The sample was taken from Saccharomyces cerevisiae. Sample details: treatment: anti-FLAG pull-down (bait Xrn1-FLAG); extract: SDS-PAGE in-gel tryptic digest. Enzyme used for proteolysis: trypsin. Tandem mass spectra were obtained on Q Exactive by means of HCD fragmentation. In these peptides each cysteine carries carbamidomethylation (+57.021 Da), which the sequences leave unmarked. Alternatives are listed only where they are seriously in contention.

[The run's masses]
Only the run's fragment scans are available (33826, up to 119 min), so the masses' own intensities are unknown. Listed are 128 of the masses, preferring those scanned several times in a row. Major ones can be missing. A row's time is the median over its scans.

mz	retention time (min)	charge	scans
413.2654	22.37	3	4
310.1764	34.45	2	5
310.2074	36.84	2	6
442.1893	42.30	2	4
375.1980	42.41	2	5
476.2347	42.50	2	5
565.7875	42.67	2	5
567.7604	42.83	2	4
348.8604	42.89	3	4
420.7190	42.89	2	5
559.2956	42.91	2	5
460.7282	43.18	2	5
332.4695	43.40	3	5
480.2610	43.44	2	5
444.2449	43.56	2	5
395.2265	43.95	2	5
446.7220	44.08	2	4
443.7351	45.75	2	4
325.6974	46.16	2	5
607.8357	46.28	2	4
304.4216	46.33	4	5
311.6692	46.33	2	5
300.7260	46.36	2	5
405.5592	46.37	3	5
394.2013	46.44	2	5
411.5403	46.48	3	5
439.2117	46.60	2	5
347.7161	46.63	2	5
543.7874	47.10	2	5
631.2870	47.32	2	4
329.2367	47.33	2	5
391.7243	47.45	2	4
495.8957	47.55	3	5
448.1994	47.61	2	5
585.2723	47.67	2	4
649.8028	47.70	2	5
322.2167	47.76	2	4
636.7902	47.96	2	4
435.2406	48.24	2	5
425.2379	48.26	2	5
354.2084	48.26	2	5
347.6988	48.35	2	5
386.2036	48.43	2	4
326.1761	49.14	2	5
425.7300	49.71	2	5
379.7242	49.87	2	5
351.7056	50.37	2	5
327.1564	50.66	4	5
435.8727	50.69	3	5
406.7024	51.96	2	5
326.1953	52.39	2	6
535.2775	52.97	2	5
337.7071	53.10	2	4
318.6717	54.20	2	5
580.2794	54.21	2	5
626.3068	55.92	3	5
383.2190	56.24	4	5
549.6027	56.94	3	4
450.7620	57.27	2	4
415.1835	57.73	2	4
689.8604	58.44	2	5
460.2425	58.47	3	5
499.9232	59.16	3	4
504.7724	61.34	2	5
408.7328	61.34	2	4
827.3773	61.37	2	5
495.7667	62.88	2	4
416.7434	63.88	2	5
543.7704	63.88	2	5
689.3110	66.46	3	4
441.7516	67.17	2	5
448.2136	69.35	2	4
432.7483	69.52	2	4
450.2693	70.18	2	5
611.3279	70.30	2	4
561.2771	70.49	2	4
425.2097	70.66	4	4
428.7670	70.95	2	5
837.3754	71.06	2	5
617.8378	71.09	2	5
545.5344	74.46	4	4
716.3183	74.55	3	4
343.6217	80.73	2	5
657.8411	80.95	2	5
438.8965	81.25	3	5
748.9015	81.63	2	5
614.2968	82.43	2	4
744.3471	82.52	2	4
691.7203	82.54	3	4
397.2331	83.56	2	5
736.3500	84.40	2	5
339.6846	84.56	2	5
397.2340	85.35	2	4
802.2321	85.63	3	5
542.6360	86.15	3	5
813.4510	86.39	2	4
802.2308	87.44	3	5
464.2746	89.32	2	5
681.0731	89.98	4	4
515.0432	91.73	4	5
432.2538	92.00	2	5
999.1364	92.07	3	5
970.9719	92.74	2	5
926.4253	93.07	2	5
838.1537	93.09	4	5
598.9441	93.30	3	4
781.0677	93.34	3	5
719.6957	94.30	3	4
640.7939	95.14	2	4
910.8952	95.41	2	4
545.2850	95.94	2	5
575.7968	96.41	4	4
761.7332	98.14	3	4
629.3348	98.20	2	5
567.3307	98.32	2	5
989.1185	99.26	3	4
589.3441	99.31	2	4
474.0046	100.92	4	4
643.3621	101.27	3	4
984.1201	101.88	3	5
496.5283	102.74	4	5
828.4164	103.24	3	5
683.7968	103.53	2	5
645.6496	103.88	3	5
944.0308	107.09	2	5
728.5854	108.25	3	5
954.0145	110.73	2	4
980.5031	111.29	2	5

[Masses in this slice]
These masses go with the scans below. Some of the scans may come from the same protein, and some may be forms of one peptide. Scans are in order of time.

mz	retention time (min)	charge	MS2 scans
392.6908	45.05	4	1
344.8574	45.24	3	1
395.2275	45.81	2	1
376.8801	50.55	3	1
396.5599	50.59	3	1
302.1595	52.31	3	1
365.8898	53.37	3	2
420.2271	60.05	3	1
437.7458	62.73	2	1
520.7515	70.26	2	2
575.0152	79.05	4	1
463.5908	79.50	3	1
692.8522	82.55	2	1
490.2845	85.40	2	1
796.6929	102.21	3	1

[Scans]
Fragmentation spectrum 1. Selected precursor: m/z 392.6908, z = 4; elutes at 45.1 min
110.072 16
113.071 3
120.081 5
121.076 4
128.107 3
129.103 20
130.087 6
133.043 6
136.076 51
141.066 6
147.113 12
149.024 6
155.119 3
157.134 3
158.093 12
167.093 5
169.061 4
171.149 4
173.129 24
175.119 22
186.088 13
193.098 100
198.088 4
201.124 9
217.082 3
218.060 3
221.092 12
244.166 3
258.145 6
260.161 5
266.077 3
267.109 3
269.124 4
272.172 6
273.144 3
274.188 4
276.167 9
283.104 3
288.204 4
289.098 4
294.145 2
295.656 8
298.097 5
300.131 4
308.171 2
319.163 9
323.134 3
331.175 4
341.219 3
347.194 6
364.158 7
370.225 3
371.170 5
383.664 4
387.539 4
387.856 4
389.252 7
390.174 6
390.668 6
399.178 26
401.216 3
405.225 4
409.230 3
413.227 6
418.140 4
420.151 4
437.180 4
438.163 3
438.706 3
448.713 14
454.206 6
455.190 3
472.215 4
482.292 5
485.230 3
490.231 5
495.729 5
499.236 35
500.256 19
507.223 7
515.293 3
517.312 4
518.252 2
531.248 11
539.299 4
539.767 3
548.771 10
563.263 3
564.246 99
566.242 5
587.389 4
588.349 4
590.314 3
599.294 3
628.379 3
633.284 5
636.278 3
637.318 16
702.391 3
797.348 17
Assignment: NANATVTVCHSHTR
Certainty: high, 99%
Peak identities:
y8++ 499.24
y6++ 399.18
y1 175.12
y4 500.26
y6 797.35
y5 637.32
imm. H 110.07
y7++ 448.71
b2 186.09
a2 158.09
y9++ 548.77
y5++ 319.16
y2 276.17
b5-H2O 454.21
y3 413.23
y6-H2O++ 390.17
imm. C(cam) 133.04
y6-NH3++ 390.67
b4 371.17
y8-H2O++ 490.23
b2-NH3 169.06
b3 300.13
b5 472.22
b5-NH3 455.19
y9-H2O++ 539.77
y10++ 599.29
b3-NH3 283.10

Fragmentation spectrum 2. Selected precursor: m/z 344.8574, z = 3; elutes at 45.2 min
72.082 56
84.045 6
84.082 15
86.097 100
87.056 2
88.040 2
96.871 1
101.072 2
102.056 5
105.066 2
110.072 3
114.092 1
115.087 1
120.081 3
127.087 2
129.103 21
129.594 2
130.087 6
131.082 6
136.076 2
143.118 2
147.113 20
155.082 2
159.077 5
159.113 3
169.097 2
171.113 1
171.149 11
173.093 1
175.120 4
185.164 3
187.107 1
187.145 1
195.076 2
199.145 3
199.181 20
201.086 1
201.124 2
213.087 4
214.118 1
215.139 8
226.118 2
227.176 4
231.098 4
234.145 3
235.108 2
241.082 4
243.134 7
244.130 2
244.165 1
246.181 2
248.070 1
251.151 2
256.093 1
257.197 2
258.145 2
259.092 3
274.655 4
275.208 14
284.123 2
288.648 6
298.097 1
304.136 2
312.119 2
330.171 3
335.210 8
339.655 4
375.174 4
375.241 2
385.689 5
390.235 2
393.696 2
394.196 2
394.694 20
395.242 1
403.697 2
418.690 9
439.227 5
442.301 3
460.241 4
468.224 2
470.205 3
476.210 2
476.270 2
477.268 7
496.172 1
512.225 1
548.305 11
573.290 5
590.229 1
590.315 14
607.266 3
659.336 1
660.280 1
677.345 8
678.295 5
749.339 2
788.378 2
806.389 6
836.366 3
Assignment: LIEEASDKK
Certainty: high, 99%
Peak identities:
imm. L/I 86.10
y1-H2O 129.10
a2 199.18
y7-H2O++ 394.69
y1 147.11
imm. K-NH3 84.08
y2 275.21
y5 548.31
IE-CO internal 215.14
y6 677.35
IE internal 243.13
y4 477.27
y7 806.39
y1-NH3 130.09
AS-CO internal 131.08
imm. E-H2O 84.05
imm. E 102.06
AS internal 159.08
y8++ 460.24
EE-CO internal 231.10
EE-H2O internal 241.08
y5++ 274.66
b2 227.18
EE internal 259.09
y6-H2O++ 330.17
DK internal 244.13
y7-H2O 788.38
y2-NH3++ 129.59
y3 390.24
imm. D 88.04
y7++ 403.70
y2-H2O 257.20
y6-H2O 659.34
y3-NH3++ 187.11
EA internal 201.09
EA-CO internal 173.09

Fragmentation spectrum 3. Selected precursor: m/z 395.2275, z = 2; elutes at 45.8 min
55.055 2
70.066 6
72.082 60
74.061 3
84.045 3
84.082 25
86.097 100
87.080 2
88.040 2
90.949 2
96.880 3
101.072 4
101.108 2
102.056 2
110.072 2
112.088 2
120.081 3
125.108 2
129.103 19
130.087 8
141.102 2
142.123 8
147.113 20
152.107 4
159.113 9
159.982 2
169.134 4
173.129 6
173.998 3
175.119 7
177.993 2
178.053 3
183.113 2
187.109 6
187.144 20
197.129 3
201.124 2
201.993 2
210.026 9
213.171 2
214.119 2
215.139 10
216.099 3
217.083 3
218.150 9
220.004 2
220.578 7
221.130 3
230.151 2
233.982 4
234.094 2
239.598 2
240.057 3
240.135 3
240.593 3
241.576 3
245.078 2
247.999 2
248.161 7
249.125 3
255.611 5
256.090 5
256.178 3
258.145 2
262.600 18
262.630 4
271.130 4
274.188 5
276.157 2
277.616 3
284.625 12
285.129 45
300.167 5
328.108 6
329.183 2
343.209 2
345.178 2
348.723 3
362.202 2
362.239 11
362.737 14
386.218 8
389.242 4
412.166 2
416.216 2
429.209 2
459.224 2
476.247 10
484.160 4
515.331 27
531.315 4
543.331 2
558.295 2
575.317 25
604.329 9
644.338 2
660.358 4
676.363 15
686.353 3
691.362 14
Assignment: LTVNNTK
Certainty: high, 99%
Peak identities:
imm. L/I 86.10
imm. V 72.08
y5 575.32
imm. K-NH3 84.08
y1 147.11
a2 187.14
y1-H2O 129.10
y6 676.36
b2 215.14
y4 476.25
precursor-H2O++ 386.22
y1-NH3 130.09
y2 248.16
TV-CO internal 173.13
imm. T 74.06
b2-H2O 197.13
NT internal 216.10
TV-H2O internal 183.11
TV internal 201.12
y3 362.20
VN internal 214.12
y4-NH3 459.22
y5-NH3 558.30
y2-H2O 230.15
imm. K 101.11
y3-NH3 345.18
TVNN internal 429.21

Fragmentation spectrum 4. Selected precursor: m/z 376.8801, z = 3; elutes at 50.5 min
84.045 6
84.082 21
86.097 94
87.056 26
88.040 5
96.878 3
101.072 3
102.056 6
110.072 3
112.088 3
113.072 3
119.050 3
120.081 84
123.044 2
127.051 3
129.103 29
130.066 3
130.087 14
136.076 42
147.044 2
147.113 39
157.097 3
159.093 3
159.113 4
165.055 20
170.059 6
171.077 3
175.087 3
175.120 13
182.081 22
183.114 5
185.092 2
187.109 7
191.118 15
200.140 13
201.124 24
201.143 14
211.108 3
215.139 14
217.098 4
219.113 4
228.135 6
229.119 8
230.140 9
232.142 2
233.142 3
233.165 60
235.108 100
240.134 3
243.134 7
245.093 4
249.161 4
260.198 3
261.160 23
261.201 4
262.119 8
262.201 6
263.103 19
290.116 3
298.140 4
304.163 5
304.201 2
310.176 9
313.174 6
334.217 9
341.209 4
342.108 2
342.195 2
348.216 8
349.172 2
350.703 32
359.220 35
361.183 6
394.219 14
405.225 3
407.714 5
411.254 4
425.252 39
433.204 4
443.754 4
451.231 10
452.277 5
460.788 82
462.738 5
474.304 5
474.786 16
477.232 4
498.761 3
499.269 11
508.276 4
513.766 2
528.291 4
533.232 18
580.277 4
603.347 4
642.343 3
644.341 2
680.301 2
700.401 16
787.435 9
Assignment: IEVSPEAQKK
Certainty: high, 99%
Peak identities:
imm. L/I 86.10
y1 147.11
y6++ 350.70
y1-H2O 129.10
imm. K-NH3 84.08
y6 700.40
y1-NH3 130.09
y7++ 394.22
a2 215.14
y9-H2O++ 499.27
y7 787.44
b2 243.13
imm. E 102.06
imm. E-H2O 84.05
y4 474.30
y8++ 443.75
PEA internal 298.14
y9++ 508.28
y5 603.35
imm. Q 101.07

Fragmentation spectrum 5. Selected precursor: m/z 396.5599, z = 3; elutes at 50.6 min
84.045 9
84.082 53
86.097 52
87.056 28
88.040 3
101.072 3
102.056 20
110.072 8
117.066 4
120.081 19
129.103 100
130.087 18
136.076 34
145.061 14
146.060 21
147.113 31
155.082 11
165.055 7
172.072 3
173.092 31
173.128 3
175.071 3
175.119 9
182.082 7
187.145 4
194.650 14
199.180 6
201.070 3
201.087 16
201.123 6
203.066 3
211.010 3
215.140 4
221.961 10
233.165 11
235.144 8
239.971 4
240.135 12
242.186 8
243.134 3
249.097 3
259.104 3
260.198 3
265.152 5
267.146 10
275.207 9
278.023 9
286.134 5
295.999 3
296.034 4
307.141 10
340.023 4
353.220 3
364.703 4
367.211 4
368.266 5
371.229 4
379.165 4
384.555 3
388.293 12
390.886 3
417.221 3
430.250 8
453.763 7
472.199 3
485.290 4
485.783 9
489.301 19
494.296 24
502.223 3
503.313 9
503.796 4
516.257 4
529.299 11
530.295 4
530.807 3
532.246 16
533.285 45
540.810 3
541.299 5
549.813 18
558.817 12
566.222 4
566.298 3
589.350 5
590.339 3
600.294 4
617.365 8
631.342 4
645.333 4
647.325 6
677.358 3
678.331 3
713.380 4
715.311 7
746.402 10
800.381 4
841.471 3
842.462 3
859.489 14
Assignment: AEKLENDLKK
Certainty: high, 99%
Peak identities:
y1-H2O 129.10
imm. K-NH3 84.08
imm. L/I 86.10
a2 173.09
y1 147.11
imm. N 87.06
y8++ 494.30
imm. E 102.06
y9-H2O++ 549.81
y1-NH3 130.09
b2 201.09
y7 859.49
y3++ 194.65
y3 388.29
y9++ 558.82
y6 746.40
y8-NH3++ 485.78
imm. E-H2O 84.05
y2 275.21
y4 503.31
y5 617.37
y7++ 430.25
b7 800.38
y8-H2O++ 485.29
y6-H2O++ 364.70
EKL internal 371.23
precursor-NH3+++ 390.89
EKL-H2O internal 353.22
y7-NH3 842.46
imm. D 88.04
y7-H2O 841.47

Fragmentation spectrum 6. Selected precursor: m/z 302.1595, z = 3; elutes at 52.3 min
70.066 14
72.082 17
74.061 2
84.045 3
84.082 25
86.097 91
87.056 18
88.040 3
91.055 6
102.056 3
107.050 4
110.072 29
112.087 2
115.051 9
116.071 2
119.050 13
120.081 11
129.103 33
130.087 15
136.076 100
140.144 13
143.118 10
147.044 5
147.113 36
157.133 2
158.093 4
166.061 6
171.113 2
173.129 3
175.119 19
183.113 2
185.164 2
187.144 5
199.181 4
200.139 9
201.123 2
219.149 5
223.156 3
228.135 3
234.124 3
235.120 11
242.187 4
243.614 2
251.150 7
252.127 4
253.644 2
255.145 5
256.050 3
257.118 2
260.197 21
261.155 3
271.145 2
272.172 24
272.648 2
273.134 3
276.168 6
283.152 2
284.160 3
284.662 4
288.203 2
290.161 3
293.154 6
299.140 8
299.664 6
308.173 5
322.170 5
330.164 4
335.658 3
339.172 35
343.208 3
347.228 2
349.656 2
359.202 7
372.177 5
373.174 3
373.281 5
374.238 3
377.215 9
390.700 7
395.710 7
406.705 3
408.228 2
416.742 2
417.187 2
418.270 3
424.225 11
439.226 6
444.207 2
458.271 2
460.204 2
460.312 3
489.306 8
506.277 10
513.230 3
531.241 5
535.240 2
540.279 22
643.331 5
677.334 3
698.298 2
Assignment: GGLHYTTR
Certainty: high, 99%
Peak identities:
imm. Y 136.08
imm. L/I 86.10
y5++ 339.17
imm. H 110.07
y4 540.28
y1 175.12
a2 87.06
y7++ 424.23
GL-CO internal 143.12
a3 200.14
b2 115.05
y3 377.22
y6++ 395.71
y3-H2O 359.20
LH internal 251.15
y2 276.17
GLH internal 308.17
y5-H2O++ 330.16
y1-NH3 158.09
b3 228.14
y5 677.33
LH-CO internal 223.16
imm. T 74.06
y7+++ 283.15
GL internal 171.11
imm. R-NH3 112.09

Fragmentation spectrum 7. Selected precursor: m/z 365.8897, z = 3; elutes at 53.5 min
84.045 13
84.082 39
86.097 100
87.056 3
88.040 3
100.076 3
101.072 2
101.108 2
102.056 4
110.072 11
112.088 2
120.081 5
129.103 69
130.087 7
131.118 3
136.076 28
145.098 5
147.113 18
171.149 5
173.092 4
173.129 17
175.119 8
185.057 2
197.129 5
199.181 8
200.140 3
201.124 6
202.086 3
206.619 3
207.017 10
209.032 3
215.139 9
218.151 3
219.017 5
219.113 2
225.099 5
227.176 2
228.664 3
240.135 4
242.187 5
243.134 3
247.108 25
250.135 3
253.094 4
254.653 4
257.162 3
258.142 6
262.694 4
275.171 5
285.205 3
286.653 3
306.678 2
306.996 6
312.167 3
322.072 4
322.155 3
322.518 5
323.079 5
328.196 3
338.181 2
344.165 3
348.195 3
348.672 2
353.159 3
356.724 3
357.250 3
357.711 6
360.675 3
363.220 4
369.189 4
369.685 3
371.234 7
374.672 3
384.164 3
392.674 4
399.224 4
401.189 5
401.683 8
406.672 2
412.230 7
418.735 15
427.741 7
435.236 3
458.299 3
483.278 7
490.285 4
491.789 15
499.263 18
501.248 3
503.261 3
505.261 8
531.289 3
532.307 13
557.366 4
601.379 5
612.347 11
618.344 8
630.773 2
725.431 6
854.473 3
Assignment: LKELLSHQK
Certainty: high, 99%
Peak identities:
imm. L/I 86.10
y1-H2O 129.10
imm. K-NH3 84.08
y4 499.26
y1 147.11
y8++ 491.79
y7-H2O++ 418.74
imm. E-H2O 84.05
imm. H 110.07
y5 612.35
y3 412.23
y8-NH3++ 483.28
y1-NH3 130.09
y7++ 427.74
y6 725.43
y2-NH3 258.14
y2 275.17
b2 242.19
imm. E 102.06
y6++ 363.22
y3++ 206.62
y2-H2O 257.16
y4++ 250.14
SHQ internal 353.16
y7 854.47
y8+++ 328.20
imm. Q 101.07
y5++ 306.68
imm. K 101.11
LSH internal 338.18

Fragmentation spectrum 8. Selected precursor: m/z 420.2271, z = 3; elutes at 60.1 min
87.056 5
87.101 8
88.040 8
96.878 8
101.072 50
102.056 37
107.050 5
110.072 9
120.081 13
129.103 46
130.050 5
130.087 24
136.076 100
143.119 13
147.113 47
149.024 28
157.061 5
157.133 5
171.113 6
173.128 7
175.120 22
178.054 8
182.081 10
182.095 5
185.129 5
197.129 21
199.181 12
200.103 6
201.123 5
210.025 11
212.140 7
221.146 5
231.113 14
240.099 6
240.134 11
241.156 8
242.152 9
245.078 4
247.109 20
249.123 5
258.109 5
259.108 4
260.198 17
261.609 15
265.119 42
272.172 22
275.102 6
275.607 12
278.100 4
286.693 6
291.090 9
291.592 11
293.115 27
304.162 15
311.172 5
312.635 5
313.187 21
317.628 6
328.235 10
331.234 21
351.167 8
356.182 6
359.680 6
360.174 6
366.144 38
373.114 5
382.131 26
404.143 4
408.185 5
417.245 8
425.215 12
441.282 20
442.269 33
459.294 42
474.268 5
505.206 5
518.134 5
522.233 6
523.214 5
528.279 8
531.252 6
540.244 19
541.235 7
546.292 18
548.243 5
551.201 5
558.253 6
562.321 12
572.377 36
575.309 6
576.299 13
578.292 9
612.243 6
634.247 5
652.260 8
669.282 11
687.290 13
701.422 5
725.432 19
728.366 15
Assignment: EKANDEIQAIK
Certainty: high, 99%
Peak identities:
imm. Q 101.07
y1 147.11
y1-H2O 129.10
y4 459.29
a1 102.06
y5 572.38
y4-NH3 442.27
y1-NH3 130.09
IQA internal 313.19
y3 331.23
y4-H2O 441.28
b5-H2O 540.24
y2 260.20
b6 687.29
b4-H2O 425.22
b2-H2O 240.13
b6-H2O 669.28
imm. D 88.04
b5 558.25
y5++ 286.69
imm. N 87.06
y6 701.42
b3-H2O 311.17

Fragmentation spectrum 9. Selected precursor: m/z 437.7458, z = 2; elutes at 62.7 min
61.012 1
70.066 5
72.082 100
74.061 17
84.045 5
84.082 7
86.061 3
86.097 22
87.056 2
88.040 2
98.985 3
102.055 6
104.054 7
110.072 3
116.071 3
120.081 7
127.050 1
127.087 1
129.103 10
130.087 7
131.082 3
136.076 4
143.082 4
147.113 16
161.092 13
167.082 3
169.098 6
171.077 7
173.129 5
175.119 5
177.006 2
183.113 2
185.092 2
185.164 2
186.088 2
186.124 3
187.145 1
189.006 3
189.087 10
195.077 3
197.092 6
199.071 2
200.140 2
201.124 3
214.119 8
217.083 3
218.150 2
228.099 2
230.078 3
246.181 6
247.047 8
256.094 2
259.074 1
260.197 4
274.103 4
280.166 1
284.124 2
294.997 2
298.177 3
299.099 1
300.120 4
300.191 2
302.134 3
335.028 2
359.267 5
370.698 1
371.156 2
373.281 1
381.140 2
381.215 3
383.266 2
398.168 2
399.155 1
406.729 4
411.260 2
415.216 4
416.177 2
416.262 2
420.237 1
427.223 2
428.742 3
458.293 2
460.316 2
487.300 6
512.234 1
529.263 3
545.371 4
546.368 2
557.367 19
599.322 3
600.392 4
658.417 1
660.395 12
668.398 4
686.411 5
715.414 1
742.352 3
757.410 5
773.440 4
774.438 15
Assignment: TSEPSIIK
Certainty: fairly high, 90%
Peak identities:
imm. L/I 86.10
y5 557.37
a1 74.06
y1 147.11
a2 161.09
y1-H2O 129.10
b2 189.09
b2-H2O 171.08
imm. K-NH3 84.08
y1-NH3 130.09
imm. E 102.06
imm. P 70.07
imm. E-H2O 84.05
y6 686.41
b3-H2O 300.12
y6-H2O 668.40
y2 260.20
y7 773.44
precursor-H2O++ 428.74
PSI internal 298.18
PSII internal 411.26
y4 460.32
y3 373.28
PSI-H2O internal 280.17
Likely interfering peptide: VNDSVLVK (2+, m/z 437.26): b2 214.12, y2 246.18, y3 359.27, b4 416.18, y5 545.37, y6 660.40, y7 774.44

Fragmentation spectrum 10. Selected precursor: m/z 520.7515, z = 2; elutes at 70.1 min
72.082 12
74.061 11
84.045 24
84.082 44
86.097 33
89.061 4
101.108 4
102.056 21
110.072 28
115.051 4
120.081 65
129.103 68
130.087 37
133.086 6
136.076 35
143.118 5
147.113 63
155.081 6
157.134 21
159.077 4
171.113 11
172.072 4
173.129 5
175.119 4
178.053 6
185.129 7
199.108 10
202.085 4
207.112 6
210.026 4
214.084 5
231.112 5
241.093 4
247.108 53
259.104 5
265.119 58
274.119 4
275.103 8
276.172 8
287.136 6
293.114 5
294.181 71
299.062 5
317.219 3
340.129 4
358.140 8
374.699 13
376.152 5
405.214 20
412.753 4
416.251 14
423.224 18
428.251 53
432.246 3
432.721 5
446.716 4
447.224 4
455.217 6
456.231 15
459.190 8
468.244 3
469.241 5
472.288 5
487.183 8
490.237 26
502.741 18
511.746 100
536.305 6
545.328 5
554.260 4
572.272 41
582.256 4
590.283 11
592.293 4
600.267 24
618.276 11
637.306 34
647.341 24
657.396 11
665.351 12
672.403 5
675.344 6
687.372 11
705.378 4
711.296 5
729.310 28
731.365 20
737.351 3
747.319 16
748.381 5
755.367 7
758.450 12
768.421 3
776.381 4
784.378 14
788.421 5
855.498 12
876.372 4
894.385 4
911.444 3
Assignment: Q(+0.98)YPVEEFK
Certainty: fairly high, 95%
Peak identities:
precursor-H2O++ 511.75
y2 294.18
y1-H2O 129.10
imm. F 120.08
y1 147.11
a2 265.12
imm. K-NH3 84.08
y1-NH3 130.09
imm. Y 136.08
b6-H2O 729.31
imm. E-H2O 84.05
b5-H2O 600.27
a1 102.06
y3-H2O 405.21
y6-NH3 731.37
y3 423.22
b6 747.32
y7++ 456.23
y6++ 374.70
imm. V 72.08
a5 590.28
b5 618.28
b2-H2O 275.10
y2-H2O 276.17
y6 748.38
b2 293.11
y7-H2O++ 447.22
imm. K 101.11
b7-H2O 876.37
b7 894.39
y7 911.44

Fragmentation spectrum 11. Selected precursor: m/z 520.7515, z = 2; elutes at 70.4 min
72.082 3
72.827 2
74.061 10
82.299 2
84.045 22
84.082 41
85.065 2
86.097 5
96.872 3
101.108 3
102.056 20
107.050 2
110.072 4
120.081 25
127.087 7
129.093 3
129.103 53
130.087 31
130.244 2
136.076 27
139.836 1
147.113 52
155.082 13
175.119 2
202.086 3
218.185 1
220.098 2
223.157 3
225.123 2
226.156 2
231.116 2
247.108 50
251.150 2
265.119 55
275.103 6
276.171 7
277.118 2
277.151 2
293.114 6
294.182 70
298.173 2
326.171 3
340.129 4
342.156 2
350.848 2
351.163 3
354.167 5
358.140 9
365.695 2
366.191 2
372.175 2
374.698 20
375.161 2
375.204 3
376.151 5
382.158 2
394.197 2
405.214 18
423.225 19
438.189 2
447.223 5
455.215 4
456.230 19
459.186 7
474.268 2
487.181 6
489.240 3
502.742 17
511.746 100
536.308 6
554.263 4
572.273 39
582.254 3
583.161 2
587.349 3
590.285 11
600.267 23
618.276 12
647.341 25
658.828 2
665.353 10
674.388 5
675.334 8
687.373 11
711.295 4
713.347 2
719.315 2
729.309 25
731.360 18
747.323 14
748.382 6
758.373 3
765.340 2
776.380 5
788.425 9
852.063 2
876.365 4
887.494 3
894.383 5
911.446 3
The same precursor as scan 10 and at about the same time. The peaks in common include scan 10's b7, y1, y2, y3, y6, y6++, y7 and y7++.
Assignment: Q(+0.98)YPVEEFK
Certainty: high, 99%
Peak identities:
precursor-H2O++ 511.75
y2 294.18
a2 265.12
y1-H2O 129.10
y1 147.11
imm. K-NH3 84.08
y1-NH3 130.09
imm. Y 136.08
imm. F 120.08
b6-H2O 729.31
b5-H2O 600.27
imm. E-H2O 84.05
y6++ 374.70
a1 102.06
y3 423.23
y7++ 456.23
y3-H2O 405.21
y6-NH3 731.36
b6 747.32
b5 618.28
a5 590.29
y2-H2O 276.17
b2-H2O 275.10
b2 293.11
y6 748.38
y7-H2O++ 447.22
b7 894.38
PVEE internal 455.22
y5++ 326.17
imm. V 72.08
imm. K 101.11
b4 489.24
y7 911.45
EF internal 277.12
y2-NH3 277.15
y6-H2O++ 365.70

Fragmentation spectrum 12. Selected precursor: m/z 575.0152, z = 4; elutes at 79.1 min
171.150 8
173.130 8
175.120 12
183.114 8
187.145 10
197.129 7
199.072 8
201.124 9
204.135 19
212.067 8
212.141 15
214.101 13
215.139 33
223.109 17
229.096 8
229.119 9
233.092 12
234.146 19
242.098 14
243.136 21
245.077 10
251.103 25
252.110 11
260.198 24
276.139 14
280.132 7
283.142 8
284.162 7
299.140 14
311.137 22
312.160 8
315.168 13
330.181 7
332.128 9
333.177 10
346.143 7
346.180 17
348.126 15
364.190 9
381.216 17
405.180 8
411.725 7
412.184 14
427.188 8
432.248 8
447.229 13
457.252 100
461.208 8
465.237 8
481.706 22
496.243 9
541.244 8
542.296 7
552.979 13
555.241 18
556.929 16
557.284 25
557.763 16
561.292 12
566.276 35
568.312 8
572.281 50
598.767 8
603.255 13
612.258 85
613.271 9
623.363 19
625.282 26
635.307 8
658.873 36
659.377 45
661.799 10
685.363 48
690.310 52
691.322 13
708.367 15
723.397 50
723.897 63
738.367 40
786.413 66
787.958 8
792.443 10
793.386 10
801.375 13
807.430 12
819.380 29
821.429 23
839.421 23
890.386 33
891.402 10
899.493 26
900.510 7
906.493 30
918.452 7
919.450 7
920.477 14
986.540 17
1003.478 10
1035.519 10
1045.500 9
Assignment: HNEIDHSEFNVGVEEEVEGK
Certainty: high, 99%
Peak identities:
b10++ 612.26
b12++ 690.31
y7 819.38
b8++ 481.71
y2 204.14
b9++ 555.24
y3-H2O 315.17
b10-H2O++ 603.26
y7-H2O 801.38
y5 561.29
b2 252.11
b11++ 661.80
y3 333.18
y4 432.25
y8 isotope 919.45
y8 918.45
Likely interfering peptide: YSLTIDPANR (2+, m/z 575.30): y1 175.12, b2 251.10, b3 364.19, y4 457.25, b4 465.24, y5 572.28, y7 786.41, y9 986.54

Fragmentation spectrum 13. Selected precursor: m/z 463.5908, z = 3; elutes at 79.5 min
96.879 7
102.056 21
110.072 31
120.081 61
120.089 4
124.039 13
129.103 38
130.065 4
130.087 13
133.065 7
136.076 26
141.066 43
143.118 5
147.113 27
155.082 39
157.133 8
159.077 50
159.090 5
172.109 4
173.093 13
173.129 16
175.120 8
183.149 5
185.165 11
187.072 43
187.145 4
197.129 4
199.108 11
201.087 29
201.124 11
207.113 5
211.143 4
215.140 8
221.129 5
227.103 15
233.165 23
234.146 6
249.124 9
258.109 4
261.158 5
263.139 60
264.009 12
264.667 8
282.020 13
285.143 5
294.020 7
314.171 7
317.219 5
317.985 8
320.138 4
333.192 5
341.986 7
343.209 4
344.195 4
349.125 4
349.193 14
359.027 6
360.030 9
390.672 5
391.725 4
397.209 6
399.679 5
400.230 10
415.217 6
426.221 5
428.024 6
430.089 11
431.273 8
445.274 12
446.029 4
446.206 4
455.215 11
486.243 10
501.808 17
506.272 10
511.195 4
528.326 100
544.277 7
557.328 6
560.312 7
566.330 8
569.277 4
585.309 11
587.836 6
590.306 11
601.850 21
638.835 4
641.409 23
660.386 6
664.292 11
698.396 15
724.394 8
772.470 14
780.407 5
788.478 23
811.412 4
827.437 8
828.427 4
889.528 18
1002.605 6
Assignment: GEAELTFIPQRK
Certainty: high, 99%
Peak identities:
y4 528.33
imm. F 120.08
a2 159.08
b2 187.07
y1-H2O 129.10
y1 147.11
y5 641.41
y6 788.48
y10++ 601.85
imm. E 102.06
y7 889.53
y8++ 501.81
y1-NH3 130.09
y3 431.27
y9++ 566.33
y4++ 264.67
AEL internal 314.17
y8 1002.61
AELT internal 415.22
y9-H2O++ 557.33
b3 258.11

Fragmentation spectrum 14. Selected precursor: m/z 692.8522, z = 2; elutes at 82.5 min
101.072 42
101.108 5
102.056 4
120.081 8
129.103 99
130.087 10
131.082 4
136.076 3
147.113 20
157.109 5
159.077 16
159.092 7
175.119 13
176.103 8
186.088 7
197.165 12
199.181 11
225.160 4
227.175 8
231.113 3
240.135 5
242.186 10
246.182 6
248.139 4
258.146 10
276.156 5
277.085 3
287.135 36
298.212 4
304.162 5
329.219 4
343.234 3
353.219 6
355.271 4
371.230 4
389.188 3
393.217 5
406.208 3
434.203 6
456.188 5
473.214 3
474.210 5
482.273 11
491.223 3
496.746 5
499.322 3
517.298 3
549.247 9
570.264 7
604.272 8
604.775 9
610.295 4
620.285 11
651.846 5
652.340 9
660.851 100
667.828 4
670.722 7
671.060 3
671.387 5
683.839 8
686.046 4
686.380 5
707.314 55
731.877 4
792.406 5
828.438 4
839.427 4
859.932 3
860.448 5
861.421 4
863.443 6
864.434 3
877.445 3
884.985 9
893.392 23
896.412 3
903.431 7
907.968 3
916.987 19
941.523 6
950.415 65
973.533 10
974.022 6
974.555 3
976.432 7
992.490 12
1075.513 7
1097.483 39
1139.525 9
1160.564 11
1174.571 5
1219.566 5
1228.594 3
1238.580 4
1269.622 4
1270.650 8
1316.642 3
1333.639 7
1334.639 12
Assignment: RPLDYFAEM(+15.99)VK
Certainty: fairly high, 90%
Peak identities:
precursor-CH4SO++ 660.85
y1-H2O 129.10
y1 147.11
b8 992.49
b4 482.27
y1-NH3 130.09
b9 1139.53
imm. F 120.08
b9++ 570.26
y7 903.43
y2 246.18
b7 863.44
b8++ 496.75
y3 393.22
b6 792.41
imm. K 101.11
b10 1238.58
y3-CH4SO 329.22
y7-CH4SO 839.43
imm. E 102.06
imm. Y 136.08
y10 1228.59

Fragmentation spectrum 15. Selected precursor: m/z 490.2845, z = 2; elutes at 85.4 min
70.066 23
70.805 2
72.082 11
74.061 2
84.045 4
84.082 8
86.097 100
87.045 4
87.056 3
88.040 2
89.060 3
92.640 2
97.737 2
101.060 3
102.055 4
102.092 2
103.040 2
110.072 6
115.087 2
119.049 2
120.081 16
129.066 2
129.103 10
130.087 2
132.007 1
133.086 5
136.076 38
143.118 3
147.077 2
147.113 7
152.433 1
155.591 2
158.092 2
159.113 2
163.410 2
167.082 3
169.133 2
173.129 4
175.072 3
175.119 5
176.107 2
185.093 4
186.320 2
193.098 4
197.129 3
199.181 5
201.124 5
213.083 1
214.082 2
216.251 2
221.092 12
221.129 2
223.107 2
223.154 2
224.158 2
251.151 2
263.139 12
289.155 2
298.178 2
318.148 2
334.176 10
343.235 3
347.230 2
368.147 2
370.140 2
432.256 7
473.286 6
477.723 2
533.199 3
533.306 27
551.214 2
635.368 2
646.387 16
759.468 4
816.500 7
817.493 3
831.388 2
Assignment: YGLLTGSLR
Certainty: high, 99%
Peak identities:
imm. L/I 86.10
imm. Y 136.08
y5 533.31
y6 646.39
b2 221.09
b3 334.18
y8 816.50
y4 432.26
y1 175.12
SL internal 201.12
a2 193.10
y7 759.47
SL-CO internal 173.13
imm. T 74.06
y1-NH3 158.09

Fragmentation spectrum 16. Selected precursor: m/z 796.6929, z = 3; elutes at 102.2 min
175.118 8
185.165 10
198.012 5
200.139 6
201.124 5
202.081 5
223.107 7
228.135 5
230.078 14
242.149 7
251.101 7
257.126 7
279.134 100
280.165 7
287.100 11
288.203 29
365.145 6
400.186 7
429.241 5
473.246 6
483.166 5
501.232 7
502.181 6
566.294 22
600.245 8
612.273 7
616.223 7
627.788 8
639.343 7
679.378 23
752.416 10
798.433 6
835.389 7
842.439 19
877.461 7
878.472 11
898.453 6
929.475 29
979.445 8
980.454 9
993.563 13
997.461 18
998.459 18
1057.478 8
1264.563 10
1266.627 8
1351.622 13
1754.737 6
Assignment: NDGLTFACGTSN(+0.98)GYSYIYDLR
Certainty: medium, 65%
Competing matches: NDGLTFACGTSNGYSYIYDLR as its M+1 isotope [very low, 25%]
Peak identities (first sequence):
y2 288.20
y7 929.48
y5 679.38
y4 566.29
y6 842.44
b2 230.08
y11 1351.62
b3 287.10
y1 175.12
b5 501.23
b4 400.19
a2 202.08

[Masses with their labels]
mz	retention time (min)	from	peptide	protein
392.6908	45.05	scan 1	NANATVTVCHSHTR	MIS1
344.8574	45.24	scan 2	LIEEASDKK	EBP2
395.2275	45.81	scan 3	LTVNNTK	EBP2
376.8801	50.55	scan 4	IEVSPEAQKK	MIS1
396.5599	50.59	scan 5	AEKLENDLKK	EBP2
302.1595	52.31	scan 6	GGLHYTTR	ENP2
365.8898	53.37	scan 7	LKELLSHQK	EBP2
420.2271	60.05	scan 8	EKANDEIQAIK	MIS1
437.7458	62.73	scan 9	TSEPSIIK	ENP2
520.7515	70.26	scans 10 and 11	Q(+0.98)YPVEEFK	DPS1
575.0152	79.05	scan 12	HNEIDHSEFNVGVEEEVEGK	EBP2
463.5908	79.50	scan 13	GEAELTFIPQRK	ENP2
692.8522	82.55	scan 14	RPLDYFAEM(+15.99)VK	EBP2
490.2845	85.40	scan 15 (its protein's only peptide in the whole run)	YGLLTGSLR	GNT1 (rests on one peptide)
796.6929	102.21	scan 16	NDGLTFACGTSN(+0.98)GYSYIYDLR (uncertain)	ENP2

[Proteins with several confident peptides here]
- Scans 1, 4 and 8: 3 peptides of C-1-tetrahydrofolate synthase, mitochondrial (MIS1, P09440). These scans cover residues 49-59, 216-229 and 880-889 of its 975 residues.
- Scans 2, 3, 5, 7, 12 and 14: 6 peptides of rRNA-processing protein EBP2 (EBP2, P36049). These scans cover residues 7-15, 20-29, 193-199, 270-280, 292-300 and 346-365 of its 427 residues.
- Scans 6, 9, 13 and 16: 4 peptides of Ribosome biogenesis protein ENP2 (ENP2, P48234). These scans cover residues 129-136, 238-266 and 645-656 of its 707 residues.